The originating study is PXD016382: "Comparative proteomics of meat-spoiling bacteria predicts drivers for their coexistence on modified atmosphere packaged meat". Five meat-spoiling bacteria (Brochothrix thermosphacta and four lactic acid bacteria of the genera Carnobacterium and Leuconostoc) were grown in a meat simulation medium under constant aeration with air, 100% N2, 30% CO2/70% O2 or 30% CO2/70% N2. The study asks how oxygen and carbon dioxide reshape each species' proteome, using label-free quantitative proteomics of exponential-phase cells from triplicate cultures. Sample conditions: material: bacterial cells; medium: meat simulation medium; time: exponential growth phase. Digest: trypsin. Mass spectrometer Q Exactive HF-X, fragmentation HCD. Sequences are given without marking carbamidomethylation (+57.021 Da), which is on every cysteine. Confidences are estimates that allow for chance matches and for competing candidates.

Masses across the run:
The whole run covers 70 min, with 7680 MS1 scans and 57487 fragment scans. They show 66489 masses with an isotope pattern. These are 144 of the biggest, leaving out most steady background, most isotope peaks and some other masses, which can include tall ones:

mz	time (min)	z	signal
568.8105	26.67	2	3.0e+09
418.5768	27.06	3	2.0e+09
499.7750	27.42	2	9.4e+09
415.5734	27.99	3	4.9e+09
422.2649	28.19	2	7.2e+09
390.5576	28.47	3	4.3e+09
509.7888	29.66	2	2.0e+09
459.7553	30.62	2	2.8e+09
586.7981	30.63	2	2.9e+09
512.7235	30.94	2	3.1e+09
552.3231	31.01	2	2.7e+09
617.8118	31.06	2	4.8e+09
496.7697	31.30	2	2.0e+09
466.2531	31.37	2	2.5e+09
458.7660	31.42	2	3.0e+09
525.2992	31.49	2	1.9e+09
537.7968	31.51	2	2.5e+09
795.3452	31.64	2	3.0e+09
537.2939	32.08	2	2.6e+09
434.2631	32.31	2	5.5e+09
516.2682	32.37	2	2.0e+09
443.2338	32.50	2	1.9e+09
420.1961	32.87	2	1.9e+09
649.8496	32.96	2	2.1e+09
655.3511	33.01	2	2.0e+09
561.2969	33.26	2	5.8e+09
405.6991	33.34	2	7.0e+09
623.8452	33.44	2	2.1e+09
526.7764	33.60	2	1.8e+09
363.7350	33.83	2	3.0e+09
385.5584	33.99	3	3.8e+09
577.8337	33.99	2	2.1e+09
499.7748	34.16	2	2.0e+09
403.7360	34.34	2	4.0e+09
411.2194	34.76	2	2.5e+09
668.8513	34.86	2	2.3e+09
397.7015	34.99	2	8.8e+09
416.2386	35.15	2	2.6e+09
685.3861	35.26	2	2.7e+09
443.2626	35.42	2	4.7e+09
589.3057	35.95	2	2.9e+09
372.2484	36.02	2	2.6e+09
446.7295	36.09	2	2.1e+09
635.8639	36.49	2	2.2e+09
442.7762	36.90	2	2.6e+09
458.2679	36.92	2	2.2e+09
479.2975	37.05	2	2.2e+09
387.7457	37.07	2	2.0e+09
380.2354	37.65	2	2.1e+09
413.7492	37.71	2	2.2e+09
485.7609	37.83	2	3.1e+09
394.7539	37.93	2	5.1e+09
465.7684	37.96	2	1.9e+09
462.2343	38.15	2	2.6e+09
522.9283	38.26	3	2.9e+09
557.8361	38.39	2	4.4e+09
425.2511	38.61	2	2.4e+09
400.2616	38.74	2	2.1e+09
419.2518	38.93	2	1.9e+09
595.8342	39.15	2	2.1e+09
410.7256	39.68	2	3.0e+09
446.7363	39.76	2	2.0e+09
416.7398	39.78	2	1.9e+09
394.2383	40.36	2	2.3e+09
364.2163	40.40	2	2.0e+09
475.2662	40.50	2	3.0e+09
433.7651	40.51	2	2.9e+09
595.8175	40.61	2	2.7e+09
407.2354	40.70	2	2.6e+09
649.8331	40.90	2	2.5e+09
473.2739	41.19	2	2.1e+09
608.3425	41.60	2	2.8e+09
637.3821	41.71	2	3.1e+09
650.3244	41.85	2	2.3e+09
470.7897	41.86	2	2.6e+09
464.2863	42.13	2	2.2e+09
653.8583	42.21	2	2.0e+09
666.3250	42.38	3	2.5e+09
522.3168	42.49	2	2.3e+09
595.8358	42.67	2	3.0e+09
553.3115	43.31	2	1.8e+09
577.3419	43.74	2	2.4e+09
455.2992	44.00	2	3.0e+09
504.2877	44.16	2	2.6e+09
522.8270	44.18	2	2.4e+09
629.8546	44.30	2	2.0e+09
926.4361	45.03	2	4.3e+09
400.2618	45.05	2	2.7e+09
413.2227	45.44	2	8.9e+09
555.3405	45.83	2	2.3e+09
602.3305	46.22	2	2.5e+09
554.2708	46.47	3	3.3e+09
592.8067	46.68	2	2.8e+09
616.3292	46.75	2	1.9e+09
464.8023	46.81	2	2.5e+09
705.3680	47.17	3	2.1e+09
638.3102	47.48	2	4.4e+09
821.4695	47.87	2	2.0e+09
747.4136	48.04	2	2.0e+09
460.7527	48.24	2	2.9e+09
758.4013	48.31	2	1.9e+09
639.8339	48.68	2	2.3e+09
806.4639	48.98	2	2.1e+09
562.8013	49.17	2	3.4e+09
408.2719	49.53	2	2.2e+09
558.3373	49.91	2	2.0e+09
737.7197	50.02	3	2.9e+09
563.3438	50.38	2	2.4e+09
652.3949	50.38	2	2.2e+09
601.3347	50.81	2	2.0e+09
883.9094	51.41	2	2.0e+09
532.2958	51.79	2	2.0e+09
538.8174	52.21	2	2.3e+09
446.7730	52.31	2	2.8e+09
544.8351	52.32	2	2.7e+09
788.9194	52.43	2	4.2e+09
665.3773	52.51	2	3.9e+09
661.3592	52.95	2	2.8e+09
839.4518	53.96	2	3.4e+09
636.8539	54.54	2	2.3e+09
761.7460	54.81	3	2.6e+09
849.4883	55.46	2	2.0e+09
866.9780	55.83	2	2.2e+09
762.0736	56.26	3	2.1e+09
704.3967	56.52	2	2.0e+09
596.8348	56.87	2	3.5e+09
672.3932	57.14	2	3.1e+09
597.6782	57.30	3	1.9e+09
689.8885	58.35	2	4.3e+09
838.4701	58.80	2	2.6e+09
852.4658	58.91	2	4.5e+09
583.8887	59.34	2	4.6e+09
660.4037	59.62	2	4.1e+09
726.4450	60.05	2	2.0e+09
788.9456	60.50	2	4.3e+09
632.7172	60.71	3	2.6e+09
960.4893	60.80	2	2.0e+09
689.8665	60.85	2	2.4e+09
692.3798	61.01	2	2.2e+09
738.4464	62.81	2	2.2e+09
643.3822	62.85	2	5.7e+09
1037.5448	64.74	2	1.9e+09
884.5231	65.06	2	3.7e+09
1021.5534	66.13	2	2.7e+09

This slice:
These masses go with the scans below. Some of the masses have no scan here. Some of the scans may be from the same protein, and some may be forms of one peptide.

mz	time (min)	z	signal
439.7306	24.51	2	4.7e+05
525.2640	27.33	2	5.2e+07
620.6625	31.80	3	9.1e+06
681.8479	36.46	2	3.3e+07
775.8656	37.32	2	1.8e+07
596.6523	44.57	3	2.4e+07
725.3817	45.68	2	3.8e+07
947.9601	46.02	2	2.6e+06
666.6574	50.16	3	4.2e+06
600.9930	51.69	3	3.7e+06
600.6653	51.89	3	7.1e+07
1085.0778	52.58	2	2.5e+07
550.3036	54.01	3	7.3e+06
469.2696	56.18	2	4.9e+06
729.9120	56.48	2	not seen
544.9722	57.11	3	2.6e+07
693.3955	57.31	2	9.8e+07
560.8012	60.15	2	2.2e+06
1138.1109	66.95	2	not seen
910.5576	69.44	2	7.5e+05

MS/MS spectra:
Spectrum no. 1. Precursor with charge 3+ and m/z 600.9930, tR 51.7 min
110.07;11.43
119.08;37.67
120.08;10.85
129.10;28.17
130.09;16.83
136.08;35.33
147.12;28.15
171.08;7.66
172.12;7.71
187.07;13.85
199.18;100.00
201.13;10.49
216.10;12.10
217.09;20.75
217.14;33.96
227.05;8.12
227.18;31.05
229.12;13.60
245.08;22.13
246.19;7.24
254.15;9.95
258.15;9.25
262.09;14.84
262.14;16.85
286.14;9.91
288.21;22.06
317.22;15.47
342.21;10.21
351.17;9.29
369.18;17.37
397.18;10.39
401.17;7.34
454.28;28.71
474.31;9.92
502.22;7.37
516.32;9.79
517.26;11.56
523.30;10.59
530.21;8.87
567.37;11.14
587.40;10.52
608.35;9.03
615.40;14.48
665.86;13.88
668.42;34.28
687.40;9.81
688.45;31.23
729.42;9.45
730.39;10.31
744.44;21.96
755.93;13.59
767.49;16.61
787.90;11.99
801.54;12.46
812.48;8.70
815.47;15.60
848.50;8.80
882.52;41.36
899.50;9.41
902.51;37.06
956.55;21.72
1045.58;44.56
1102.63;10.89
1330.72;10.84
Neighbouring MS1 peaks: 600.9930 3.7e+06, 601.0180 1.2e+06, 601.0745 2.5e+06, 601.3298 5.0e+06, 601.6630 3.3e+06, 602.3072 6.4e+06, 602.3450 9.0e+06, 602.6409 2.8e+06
Peptide call: ILDEN(deam)GLYDVTIHAVK - confident, 99%
Source protein: Putative metal-dependent protease/peptidase YugP (BTBSAS_110066, A0A2X0PY45)
Fragment annotation:
y1	147.12
y2	246.19
y3	317.22
y4	454.28
y5	567.37
y6	668.42
y7	767.49
y8	882.52
y9	1045.58
y9^2+	523.30
y11^2+	608.35
y12	1330.72
y12^2+	665.86
y13^2+	730.39
y14^2+	787.90
b2	227.18
b3	342.21
y1-H2O	129.10
y1-NH3	130.09
a2	199.18
int. VT	201.13
int. DE-CO	217.09
int. LD	229.12
int. DE	245.08
int. N(deam)GL	286.14
imm H	110.07
imm Y	136.08

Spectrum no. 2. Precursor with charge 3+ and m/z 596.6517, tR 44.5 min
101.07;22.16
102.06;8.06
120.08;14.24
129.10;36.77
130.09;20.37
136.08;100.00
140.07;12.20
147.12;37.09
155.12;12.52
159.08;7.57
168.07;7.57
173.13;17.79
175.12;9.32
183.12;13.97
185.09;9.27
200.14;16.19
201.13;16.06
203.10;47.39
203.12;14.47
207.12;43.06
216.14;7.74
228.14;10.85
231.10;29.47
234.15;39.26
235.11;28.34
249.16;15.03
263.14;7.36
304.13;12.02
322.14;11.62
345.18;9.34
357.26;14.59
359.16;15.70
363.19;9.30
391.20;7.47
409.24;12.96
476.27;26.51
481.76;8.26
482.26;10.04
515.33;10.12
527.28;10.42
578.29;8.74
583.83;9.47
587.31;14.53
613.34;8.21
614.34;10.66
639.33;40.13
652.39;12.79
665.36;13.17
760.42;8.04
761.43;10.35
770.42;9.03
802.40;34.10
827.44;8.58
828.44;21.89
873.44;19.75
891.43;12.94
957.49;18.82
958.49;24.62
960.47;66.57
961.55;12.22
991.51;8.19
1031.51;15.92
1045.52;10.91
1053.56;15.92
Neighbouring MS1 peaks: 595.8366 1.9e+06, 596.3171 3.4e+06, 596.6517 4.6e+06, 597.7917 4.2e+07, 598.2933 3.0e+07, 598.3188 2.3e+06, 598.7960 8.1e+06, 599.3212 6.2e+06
Peptide call: no reliable match

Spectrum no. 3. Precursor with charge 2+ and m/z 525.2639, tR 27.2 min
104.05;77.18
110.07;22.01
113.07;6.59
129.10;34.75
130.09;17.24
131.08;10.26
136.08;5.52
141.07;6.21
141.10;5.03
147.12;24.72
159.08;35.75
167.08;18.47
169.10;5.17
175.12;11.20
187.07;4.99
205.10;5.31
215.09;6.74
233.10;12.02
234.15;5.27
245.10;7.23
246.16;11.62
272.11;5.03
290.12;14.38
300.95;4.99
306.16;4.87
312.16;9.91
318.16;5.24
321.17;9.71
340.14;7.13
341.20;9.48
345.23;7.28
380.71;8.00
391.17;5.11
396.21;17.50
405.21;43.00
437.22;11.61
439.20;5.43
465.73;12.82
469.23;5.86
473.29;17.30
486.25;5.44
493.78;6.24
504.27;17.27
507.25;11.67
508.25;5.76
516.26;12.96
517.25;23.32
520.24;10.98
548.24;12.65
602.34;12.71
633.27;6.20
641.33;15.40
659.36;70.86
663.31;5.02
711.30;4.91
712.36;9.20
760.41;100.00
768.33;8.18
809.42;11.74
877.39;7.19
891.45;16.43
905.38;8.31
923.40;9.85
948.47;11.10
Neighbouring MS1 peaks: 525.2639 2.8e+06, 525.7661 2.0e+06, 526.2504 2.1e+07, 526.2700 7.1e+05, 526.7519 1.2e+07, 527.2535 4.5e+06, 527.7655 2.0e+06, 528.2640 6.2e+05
Peptide call: TGMTGEQVAR - confident, 99%
Source protein: Putative metal-dependent protease/peptidase YugP (BTBSAS_110066, A0A2X0PY45)
Fragment annotation:
y1	175.12
y2	246.16
y3	345.23
y4	473.29
y5	602.34
y6	659.36
y7	760.41
y7^2+	380.71
y8	891.45
y9	948.47
b2	159.08
b3	290.12
b4	391.17
y8-H2O^2+	437.22
y9-H2O^2+	465.73
b2-H2O	141.07
b3-H2O	272.11
a2	131.08
precursor-H2O^2+	516.26
int. GE	187.07
int. MT-CO	205.10
int. MT-H2O	215.09
int. MT	233.10
imm M	104.05

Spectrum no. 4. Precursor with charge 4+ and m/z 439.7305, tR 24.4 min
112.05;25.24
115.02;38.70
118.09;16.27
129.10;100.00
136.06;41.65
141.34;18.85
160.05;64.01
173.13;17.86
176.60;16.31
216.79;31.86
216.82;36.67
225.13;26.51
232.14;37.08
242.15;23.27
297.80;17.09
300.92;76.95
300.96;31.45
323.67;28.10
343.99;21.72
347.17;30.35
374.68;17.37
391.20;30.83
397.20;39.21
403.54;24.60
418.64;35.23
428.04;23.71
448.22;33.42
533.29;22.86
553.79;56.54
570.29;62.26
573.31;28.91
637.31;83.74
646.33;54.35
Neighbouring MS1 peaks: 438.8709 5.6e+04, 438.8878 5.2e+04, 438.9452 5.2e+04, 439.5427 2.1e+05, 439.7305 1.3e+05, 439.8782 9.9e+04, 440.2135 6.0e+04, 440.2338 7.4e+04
Peptide call: no confident match

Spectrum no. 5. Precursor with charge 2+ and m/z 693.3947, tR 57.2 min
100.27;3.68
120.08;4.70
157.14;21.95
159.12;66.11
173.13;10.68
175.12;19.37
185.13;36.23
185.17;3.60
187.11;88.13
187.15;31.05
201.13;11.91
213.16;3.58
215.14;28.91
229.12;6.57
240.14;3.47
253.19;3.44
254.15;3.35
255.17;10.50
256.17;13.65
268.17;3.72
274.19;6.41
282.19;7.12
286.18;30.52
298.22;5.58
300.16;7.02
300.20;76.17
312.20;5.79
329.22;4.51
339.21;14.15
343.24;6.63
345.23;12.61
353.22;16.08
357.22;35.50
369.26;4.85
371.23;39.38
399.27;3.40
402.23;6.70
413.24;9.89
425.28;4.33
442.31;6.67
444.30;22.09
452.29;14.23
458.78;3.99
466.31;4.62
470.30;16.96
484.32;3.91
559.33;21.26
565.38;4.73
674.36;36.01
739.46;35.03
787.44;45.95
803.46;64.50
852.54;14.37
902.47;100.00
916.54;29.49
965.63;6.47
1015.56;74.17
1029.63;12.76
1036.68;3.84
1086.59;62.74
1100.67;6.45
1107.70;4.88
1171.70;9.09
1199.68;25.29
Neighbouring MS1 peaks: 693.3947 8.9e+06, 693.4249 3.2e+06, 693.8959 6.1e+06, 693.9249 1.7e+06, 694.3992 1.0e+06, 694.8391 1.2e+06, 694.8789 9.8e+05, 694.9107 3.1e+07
Peptide call: SVLALDLDDVAVR - confident, 99%
Source protein: Ribosomal protein L11 methyltransferase (prmA, A0A1D2L8J4)
Fragment annotation:
y1	175.12
y2	274.19
y3	345.23
y4	444.30
y5	559.33
y6	674.36
y7	787.44
y8	902.47
y9	1015.56
y10	1086.59
y11	1199.68
b2	187.11
b3	300.20
b4	371.23
b5	484.32
b3-H2O	282.19
b4-H2O	353.22
b5-H2O	466.31
a2	159.12
a4	343.24
int. LA-CO	157.14
int. LA	185.13
int. VL-CO	185.17
int. LD-CO	201.13
int. VL	213.16
int. LD	229.12
int. LAL	298.22
int. ALD	300.16
int. LALD	413.24
Likely interfering peptide: TLAAILPAM(ox)LTVR [z=2] - b2 215.14, b3 286.18, b4 357.22, b5 470.30, y7 803.46, y8 916.54, y9 1029.63, y10 1100.67, y11 1171.70

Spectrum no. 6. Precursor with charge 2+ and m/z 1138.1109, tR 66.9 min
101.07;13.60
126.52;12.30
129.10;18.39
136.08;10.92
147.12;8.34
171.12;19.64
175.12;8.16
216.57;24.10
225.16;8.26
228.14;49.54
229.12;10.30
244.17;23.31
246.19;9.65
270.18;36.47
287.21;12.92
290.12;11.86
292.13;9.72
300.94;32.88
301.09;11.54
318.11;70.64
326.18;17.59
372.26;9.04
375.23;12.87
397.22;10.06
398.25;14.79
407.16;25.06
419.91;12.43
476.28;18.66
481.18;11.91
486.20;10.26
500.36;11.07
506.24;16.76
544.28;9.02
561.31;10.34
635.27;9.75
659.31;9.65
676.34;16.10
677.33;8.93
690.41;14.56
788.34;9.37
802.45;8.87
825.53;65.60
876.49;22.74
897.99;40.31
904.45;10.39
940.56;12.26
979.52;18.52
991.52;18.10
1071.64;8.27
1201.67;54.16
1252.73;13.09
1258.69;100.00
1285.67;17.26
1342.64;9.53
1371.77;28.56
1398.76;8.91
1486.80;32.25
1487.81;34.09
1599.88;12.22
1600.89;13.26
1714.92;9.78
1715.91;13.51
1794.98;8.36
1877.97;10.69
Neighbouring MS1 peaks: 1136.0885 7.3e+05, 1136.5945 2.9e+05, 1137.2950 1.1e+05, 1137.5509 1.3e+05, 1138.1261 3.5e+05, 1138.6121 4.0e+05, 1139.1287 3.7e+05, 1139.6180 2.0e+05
Peptide call: GLVQYDIDLGPIDWTLTEVK - confident, 99%
Source protein: Ribosomal protein L11 methyltransferase (prmA, A0A1D2L8J4)
Fragment annotation:
y1	147.12
y2	246.19
y3	375.23
y4	476.28
y6	690.41
y7	876.49
y8	991.52
y10	1201.67
y11	1258.69
y12	1371.77
y13	1486.80
y14	1599.88
y15	1714.92
y16	1877.97
b2	171.12
b3	270.18
b4	398.25
b5	561.31
b6	676.34
b8	904.45
y1-H2O	129.10
b5-NH3	544.28
b6-NH3	659.31
int. PID	326.18
int. QYD	407.16
imm Q	101.07
imm Y	136.08
y13 iso1	1487.81
y14 iso1	1600.89
y15 iso1	1715.91

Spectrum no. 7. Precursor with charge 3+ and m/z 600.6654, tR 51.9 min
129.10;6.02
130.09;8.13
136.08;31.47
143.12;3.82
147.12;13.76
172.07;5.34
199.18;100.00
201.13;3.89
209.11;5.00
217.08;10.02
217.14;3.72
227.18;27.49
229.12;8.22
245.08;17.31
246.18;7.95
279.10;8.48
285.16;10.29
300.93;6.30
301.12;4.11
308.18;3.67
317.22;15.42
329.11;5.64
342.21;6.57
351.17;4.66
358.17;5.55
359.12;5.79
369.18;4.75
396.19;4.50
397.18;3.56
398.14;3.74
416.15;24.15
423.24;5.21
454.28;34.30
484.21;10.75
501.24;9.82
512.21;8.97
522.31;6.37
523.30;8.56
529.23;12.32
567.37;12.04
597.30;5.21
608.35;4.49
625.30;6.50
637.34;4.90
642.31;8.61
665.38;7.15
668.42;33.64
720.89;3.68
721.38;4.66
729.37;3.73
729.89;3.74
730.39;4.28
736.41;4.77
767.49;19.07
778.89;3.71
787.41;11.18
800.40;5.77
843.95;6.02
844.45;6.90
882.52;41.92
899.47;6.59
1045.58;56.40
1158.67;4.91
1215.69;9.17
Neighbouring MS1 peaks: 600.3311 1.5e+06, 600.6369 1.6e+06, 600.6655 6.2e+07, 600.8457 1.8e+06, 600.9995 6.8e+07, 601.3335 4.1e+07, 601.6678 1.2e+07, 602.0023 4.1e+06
Against scan 1, the neutral mass is about 0.98 Da lighter. Shared peaks include that scan's y4, y5, y6, y7, y8, y9, y9^2+ and y11^2+. Shifted by that mass, divided by the ion's charge: that scan's y12^2+ to 665.38, y13^2+ to 729.89, y14^2+ to 787.41.
Peptide call: ILDENGLYDVTIHAVK - confident, 99%
Source protein: Putative metal-dependent protease/peptidase YugP (BTBSAS_110066, A0A2X0PY45)
Fragment annotation:
y1	147.12
y2	246.18
y3	317.22
y4	454.28
y5	567.37
y6	668.42
y7	767.49
y8	882.52
y9	1045.58
y9^2+	523.30
y10	1158.67
y11	1215.69
y11^2+	608.35
y12^2+	665.38
y13^2+	729.89
y14^2+	787.41
y15^2+	843.95
b2	227.18
b3	342.21
b6	642.31
y1-H2O	129.10
y1-NH3	130.09
y13-H2O^2+	720.89
y13-NH3^2+	721.38
y14-NH3^2+	778.89
a2	199.18
int. NG	172.07
int. VT	201.13
int. HA	209.11
int. DE-CO	217.08
int. LD	229.12
int. DE	245.08
int. YD	279.10
int. NGL	285.16
int. ENG	301.12
int. HAV	308.18
int. LDE	358.17
int. DEN	359.12
int. DENG	416.15
int. TIHA	423.24
imm Y	136.08
y15^2+ iso1	844.45

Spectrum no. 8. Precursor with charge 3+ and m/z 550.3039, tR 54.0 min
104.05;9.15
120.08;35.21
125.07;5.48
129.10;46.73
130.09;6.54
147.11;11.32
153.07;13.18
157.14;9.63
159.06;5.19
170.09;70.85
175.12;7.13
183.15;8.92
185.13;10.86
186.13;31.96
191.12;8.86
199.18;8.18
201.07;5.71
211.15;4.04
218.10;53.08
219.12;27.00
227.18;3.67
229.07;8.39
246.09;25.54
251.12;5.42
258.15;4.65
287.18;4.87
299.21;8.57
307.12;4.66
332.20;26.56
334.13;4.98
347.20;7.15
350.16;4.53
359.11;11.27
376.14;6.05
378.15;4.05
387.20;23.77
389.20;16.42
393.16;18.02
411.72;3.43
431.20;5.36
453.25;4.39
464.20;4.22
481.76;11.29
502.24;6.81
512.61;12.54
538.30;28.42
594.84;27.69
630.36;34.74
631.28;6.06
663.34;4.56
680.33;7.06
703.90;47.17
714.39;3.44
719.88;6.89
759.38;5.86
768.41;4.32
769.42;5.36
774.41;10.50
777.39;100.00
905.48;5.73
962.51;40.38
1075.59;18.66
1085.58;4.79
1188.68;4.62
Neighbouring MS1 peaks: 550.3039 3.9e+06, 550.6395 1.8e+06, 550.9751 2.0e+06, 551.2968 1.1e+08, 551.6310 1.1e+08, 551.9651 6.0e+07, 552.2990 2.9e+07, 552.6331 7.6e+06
Peptide call: LPLDVHLM(ox)IVDPDR - probable, 90%
Source protein: Ribulose-phosphate 3-epimerase (rpe, A0A1D2LDR8)
Fragment annotation:
y1	175.12
y3	387.20
y4	502.24
y6	714.39
y11^2+	663.34
y12^2+	719.88
y13^2+	768.41
y13^3+	512.61
b2	211.15
a2	183.15
imm M	104.05

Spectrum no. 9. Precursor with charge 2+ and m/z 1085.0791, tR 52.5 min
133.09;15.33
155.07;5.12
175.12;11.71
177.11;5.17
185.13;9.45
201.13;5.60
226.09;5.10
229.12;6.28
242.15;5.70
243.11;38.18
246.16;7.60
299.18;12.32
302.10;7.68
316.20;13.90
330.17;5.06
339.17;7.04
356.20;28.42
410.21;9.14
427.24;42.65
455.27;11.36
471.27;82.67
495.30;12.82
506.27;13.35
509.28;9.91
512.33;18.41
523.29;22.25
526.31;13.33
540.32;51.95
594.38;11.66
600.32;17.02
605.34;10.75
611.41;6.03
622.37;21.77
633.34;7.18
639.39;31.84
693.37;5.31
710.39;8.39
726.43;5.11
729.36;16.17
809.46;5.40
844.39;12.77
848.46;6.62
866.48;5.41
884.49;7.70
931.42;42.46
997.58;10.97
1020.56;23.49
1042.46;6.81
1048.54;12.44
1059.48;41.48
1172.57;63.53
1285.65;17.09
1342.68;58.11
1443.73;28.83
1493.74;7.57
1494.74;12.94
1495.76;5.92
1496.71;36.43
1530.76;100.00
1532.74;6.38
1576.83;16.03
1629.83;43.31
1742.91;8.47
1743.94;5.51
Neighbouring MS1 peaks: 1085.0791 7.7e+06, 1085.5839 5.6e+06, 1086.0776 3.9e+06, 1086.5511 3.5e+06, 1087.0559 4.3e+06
Peptide call: ALNQLVSTGILQSDEEPQAR - confident, 99%
Source protein: Putative metal-dependent protease/peptidase YugP (BTBSAS_110066, A0A2X0PY45)
Fragment annotation:
y1	175.12
y2	246.16
y4	471.27
y5	600.32
y6	729.36
y7	844.39
y8	931.42
y9	1059.48
y10	1172.57
y11	1285.65
y12	1342.68
y13	1443.73
y14	1530.76
y15	1629.83
y16	1742.91
b2	185.13
b3	299.18
b4	427.24
b5	540.32
b6	639.39
b7	726.43
b9	884.49
b10	997.58
y9-NH3	1042.46
b4-NH3	410.21
b5-NH3	523.29
b6-NH3	622.37
b8-H2O	809.46
b9-H2O	866.48
a5	512.33
int. QL	242.15
int. NQ	243.11
int. LNQ	356.20

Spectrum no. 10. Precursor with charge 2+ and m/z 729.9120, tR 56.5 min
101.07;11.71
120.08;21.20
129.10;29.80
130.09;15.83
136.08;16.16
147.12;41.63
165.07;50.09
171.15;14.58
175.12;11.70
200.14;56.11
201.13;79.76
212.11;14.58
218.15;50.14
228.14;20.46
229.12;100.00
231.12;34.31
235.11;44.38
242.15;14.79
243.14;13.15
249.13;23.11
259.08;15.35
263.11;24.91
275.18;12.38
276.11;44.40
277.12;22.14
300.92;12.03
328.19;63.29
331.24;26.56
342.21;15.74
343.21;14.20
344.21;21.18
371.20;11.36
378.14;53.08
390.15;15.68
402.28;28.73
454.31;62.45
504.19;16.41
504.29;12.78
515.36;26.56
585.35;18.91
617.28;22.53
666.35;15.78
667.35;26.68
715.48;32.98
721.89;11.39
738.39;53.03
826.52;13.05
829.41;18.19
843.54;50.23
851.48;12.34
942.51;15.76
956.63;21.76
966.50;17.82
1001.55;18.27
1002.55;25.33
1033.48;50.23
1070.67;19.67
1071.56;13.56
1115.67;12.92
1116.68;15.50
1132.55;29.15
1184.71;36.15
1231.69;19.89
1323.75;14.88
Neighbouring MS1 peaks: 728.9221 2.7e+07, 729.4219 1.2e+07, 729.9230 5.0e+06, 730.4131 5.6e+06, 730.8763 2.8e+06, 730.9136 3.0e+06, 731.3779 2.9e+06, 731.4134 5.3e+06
Peptide call: KEIEAGKWEIGAK - likely, 65%
Source protein: GntR family transcriptional regulator (RAK27_08960, A0AAW9JQ40, Carnobacterium maltaromaticum), if the peptide is right
Fragment annotation:
y1	147.12
y2	218.15
y3	275.18
b9	1071.56
y1-H2O	129.10
y1-NH3	130.09
y2-H2O	200.14
y2-NH3	201.13
Likely interfering peptide: DIVVSMDDMPPLK [z=2] - b2 229.12, b3 328.19, y4 454.31, y5 585.35, y9 1033.48, y10 1132.55

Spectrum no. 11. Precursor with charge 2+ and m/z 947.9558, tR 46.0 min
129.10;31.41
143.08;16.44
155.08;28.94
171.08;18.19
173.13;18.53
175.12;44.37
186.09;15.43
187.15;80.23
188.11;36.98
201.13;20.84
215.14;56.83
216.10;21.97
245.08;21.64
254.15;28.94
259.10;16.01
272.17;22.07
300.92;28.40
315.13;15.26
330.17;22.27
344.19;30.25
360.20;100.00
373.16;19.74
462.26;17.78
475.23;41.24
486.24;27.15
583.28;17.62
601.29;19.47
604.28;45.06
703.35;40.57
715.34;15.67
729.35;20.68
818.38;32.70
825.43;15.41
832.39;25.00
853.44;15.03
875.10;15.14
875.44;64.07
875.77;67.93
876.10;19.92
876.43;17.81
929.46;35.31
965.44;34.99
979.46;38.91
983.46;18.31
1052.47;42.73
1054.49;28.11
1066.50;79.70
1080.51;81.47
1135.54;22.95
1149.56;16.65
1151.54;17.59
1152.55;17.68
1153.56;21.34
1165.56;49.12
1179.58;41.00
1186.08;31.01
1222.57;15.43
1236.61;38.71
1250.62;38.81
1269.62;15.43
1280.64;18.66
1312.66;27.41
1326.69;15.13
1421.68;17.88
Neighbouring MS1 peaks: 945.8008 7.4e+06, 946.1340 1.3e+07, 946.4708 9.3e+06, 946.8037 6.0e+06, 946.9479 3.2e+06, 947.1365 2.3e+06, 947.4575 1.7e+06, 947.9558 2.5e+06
Peptide call: no reliable match

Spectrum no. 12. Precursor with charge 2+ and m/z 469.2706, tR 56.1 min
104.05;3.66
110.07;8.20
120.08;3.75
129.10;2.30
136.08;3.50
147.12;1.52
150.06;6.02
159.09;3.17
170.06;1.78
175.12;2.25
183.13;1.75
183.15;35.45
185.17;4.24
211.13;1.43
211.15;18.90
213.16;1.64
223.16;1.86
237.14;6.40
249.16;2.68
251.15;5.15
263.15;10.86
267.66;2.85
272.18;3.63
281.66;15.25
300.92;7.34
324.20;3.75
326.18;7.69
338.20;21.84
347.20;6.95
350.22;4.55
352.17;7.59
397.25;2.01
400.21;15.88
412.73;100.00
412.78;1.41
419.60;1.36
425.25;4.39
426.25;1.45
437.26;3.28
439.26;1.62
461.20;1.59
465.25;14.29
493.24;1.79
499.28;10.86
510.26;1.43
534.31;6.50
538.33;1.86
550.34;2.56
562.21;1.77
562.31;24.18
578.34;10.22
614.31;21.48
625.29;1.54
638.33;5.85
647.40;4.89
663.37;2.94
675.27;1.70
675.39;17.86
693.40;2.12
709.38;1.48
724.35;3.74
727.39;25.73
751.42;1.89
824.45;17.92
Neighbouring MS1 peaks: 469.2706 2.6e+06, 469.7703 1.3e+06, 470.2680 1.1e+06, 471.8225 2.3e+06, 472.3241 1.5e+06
Peptide call: LPLDVHLM - confident, 99%
Source protein: Ribulose-phosphate 3-epimerase (rpe, A0A1D2LDR8)
Fragment annotation:
y1	150.06
y2	263.15
y3	400.21
y4	499.28
y5	614.31
y6	727.39
y7	824.45
y7^2+	412.73
b2	211.15
b4	439.26
b5	538.33
b6	675.39
b6^2+	338.20
y6-H2O	709.38
a2	183.15
a6	647.40
int. HL-CO	223.16
int. VH	237.14
int. HL	251.15
int. PLD	326.18
int. VHL	350.22
int. DVH	352.17
int. LDVH	465.25
int. PLDVH	562.31
imm M	104.05
imm H	110.07

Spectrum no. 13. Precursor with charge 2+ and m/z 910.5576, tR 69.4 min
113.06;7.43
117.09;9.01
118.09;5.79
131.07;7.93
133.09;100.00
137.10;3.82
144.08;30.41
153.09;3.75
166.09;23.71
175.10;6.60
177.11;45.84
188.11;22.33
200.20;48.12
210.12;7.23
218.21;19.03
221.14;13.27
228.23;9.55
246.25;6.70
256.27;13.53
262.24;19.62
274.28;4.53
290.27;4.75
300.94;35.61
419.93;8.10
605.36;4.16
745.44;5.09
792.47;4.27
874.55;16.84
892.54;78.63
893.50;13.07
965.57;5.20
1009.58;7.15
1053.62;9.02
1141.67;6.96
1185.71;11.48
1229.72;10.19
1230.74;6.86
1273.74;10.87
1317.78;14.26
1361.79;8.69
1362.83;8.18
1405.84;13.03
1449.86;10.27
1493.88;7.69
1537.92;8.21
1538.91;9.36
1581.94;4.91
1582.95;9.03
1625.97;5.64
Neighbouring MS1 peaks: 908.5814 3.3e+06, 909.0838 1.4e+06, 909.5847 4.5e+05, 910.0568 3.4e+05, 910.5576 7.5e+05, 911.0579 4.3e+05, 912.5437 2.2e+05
Peptide call: unknown

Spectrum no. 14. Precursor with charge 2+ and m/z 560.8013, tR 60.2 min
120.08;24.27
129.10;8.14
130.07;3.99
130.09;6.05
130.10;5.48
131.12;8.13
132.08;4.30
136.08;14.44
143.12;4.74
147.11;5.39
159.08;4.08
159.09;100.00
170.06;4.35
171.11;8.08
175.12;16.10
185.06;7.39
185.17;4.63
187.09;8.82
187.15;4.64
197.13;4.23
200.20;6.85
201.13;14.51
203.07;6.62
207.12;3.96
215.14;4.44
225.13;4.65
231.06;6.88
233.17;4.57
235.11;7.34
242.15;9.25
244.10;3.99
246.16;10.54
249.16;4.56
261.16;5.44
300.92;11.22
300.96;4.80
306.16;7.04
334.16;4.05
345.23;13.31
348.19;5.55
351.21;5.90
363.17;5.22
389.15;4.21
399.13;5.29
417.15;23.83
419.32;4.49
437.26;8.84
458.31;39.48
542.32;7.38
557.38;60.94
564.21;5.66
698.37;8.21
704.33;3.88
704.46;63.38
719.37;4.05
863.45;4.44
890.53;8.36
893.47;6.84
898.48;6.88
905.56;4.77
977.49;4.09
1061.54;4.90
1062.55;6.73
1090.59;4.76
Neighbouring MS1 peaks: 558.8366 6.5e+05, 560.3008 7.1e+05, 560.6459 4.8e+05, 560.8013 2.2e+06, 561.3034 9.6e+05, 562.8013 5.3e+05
Peptide call: DDWFVLVAR - confident, 99%
Source protein: Ribosomal protein L11 methyltransferase (prmA, A0A1D2L8J4)
Fragment annotation:
y1	175.12
y2	246.16
y3	345.23
y4	458.31
y5	557.38
y6	704.46
y7	890.53
b2	231.06
b3	417.15
b4	564.21
y7-NH3^2+	437.26
b3-H2O	399.13
a2	203.07
a3	389.15
int. VA-CO	143.12
int. VA	171.11
int. WF-CO	306.16
int. WF	334.16
imm F	120.08
imm W	159.09

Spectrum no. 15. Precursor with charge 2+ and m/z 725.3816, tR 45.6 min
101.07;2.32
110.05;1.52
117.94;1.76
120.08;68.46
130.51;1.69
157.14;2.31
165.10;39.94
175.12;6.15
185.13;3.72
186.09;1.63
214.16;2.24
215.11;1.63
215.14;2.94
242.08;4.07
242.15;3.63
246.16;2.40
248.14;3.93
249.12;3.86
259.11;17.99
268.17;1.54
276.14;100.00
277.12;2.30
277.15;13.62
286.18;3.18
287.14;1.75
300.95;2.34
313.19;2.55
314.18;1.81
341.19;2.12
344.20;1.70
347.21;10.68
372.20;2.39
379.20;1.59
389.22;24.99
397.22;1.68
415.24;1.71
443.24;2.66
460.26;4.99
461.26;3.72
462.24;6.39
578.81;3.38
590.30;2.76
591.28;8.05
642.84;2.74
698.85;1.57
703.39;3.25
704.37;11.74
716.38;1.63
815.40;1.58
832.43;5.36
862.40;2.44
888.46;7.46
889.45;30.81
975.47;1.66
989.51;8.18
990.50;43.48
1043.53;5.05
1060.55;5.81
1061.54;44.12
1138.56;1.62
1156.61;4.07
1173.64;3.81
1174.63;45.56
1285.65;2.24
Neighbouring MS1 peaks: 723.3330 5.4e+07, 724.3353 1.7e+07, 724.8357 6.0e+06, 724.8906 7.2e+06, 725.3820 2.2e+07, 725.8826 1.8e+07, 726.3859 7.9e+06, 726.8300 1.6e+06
Peptide call: none found

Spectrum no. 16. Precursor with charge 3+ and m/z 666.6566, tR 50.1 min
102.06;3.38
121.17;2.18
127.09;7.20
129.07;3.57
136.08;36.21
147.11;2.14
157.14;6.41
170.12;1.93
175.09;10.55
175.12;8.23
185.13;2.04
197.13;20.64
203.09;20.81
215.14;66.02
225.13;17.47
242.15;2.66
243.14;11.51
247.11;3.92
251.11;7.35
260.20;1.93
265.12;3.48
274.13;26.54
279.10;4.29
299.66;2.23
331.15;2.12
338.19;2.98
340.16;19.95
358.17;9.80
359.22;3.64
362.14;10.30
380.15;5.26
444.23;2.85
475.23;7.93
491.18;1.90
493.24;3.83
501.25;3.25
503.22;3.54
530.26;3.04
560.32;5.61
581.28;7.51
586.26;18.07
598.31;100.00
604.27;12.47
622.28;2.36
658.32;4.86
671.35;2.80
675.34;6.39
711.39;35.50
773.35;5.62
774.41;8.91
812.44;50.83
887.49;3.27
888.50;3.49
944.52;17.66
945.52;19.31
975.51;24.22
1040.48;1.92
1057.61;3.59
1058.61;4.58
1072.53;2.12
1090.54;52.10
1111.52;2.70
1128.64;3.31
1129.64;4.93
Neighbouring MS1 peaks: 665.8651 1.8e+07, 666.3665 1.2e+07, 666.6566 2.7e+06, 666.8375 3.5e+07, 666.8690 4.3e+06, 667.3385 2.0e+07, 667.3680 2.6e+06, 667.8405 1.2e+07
Peptide call: no reliable match

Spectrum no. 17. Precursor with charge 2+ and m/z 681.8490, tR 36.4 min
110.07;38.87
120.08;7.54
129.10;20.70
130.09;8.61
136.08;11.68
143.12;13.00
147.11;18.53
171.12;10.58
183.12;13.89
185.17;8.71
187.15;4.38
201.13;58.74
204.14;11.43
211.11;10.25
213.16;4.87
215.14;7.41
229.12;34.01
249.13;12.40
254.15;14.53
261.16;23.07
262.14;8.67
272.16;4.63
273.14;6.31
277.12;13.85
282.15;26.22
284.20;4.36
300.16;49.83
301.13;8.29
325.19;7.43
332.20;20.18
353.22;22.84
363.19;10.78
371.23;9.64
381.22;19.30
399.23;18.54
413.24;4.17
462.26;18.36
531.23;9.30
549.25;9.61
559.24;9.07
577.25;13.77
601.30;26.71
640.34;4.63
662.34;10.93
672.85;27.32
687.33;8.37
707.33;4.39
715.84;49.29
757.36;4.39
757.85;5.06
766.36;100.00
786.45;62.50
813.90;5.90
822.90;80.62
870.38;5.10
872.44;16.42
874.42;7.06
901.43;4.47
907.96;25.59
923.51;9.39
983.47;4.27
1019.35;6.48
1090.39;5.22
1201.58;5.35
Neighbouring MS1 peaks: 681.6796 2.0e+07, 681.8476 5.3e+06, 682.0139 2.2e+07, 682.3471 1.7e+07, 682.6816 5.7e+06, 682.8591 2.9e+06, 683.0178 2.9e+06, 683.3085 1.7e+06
Peptide call: EFYHPVQVTDK - confident, 99%
Source protein: Ribosomal protein L11 methyltransferase (prmA, A0A1D2L8J4)
Fragment annotation:
y1	147.11
y2	262.14
y3	363.19
y4	462.26
y7	786.45
y8	923.51
b2	277.12
b4	577.25
b7	901.43
y1-H2O	129.10
y1-NH3	130.09
b4-H2O	559.24
b8-NH3	983.47
a2	249.13
a4	549.25
precursor-H2O^2+	672.85
int. PVQ	325.19
int. PVQVTD	640.34
imm H	110.07
imm F	120.08
imm Y	136.08

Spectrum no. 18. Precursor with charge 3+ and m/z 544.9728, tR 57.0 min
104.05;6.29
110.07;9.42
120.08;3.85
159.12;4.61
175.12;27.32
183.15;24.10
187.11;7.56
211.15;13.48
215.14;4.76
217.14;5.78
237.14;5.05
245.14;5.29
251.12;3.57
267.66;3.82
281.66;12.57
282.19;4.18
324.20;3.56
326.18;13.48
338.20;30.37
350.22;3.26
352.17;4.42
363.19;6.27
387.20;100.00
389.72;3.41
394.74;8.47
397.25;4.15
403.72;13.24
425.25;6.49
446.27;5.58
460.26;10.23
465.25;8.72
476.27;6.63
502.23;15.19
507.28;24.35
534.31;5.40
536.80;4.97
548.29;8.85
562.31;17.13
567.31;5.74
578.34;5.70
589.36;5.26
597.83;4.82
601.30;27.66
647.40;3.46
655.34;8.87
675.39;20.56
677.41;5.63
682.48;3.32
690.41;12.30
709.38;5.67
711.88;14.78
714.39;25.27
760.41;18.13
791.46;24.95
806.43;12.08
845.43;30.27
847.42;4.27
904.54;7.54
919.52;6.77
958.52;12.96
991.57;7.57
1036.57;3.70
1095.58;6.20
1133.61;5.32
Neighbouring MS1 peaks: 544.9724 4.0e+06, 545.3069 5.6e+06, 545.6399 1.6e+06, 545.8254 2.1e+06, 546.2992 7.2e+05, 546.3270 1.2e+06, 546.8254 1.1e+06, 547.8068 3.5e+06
Against scan 8, the neutral mass is about 15.99 Da lighter. Shared peaks include that scan's b2, y1, y3, y4 and y6. Shifted by that mass, divided by the ion's charge: that scan's y11^2+ to 655.34, y12^2+ to 711.88, y13^2+ to 760.41, y13^3+ to 507.28.
Peptide call: LPLDVHLMIVDPDR - confident, 99%
Source protein: Ribulose-phosphate 3-epimerase (rpe, A0A1D2LDR8)
Fragment annotation:
y1	175.12
y3	387.20
y4	502.23
y5	601.30
y6	714.39
y7	845.43
y8	958.52
y9	1095.58
y9^2+	548.29
y10^2+	597.83
y11^2+	655.34
y12^2+	711.88
y13^2+	760.41
y13^3+	507.28
b2	211.15
b6	675.39
b6^2+	338.20
b7^2+	394.74
b8	919.52
b8^2+	460.26
a2	183.15
a6	647.40
int. LM-CO	217.14
int. VH	237.14
int. LM	245.14
int. PLD	326.18
int. VHL	350.22
int. DVH	352.17
int. PLDV	425.25
int. LDVH	465.25
int. PLDVH	562.31
imm M	104.05
imm H	110.07

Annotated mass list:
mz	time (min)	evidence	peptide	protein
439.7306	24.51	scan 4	unknown	-
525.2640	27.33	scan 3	TGMTGEQVAR	Putative metal-dependent protease/peptidase YugP (A0A2X0PY45)
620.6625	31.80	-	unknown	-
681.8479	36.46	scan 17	EFYHPVQVTDK	prmA
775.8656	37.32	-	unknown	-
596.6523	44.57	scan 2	unknown	-
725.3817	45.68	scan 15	unknown	-
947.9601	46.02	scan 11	unknown	-
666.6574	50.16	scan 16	unknown	-
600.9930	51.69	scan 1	ILDEN(deam)GLYDVTIHAVK	Putative metal-dependent protease/peptidase YugP (A0A2X0PY45)
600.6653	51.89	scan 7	ILDENGLYDVTIHAVK	Putative metal-dependent protease/peptidase YugP (A0A2X0PY45)
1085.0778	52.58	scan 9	ALNQLVSTGILQSDEEPQAR	Putative metal-dependent protease/peptidase YugP (A0A2X0PY45)
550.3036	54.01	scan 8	LPLDVHLM(ox)IVDPDR	rpe
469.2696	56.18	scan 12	LPLDVHLM	rpe
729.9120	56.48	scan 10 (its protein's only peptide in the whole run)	KEIEAGKWEIGAK (uncertain)	GntR family transcriptional regulator (A0AAW9JQ40), if the peptide is right (rests on one peptide)
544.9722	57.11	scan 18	LPLDVHLMIVDPDR	rpe
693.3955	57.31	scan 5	SVLALDLDDVAVR	prmA
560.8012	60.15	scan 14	DDWFVLVAR	prmA
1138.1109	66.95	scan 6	GLVQYDIDLGPIDWTLTEVK	prmA
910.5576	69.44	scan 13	unknown	-

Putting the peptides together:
- Scans 1, 3, 7 and 9: 3 peptides of Putative metal-dependent protease/peptidase YugP (BTBSAS_110066, A0A2X0PY45). These scans cover residues 36-45, 47-62 and 173-192 of its 225 residues.
- Scans 5, 6, 14 and 17: 4 peptides of Ribosomal protein L11 methyltransferase (prmA, A0A1D2L8J4). These scans cover residues 87-106, 116-126, 200-212 and 302-310 of its 313 residues.
- Scans 8, 12 and 18: 2 peptides of Ribulose-phosphate 3-epimerase (rpe, A0A1D2LDR8). These scans cover residues 60-73 of its 217 residues.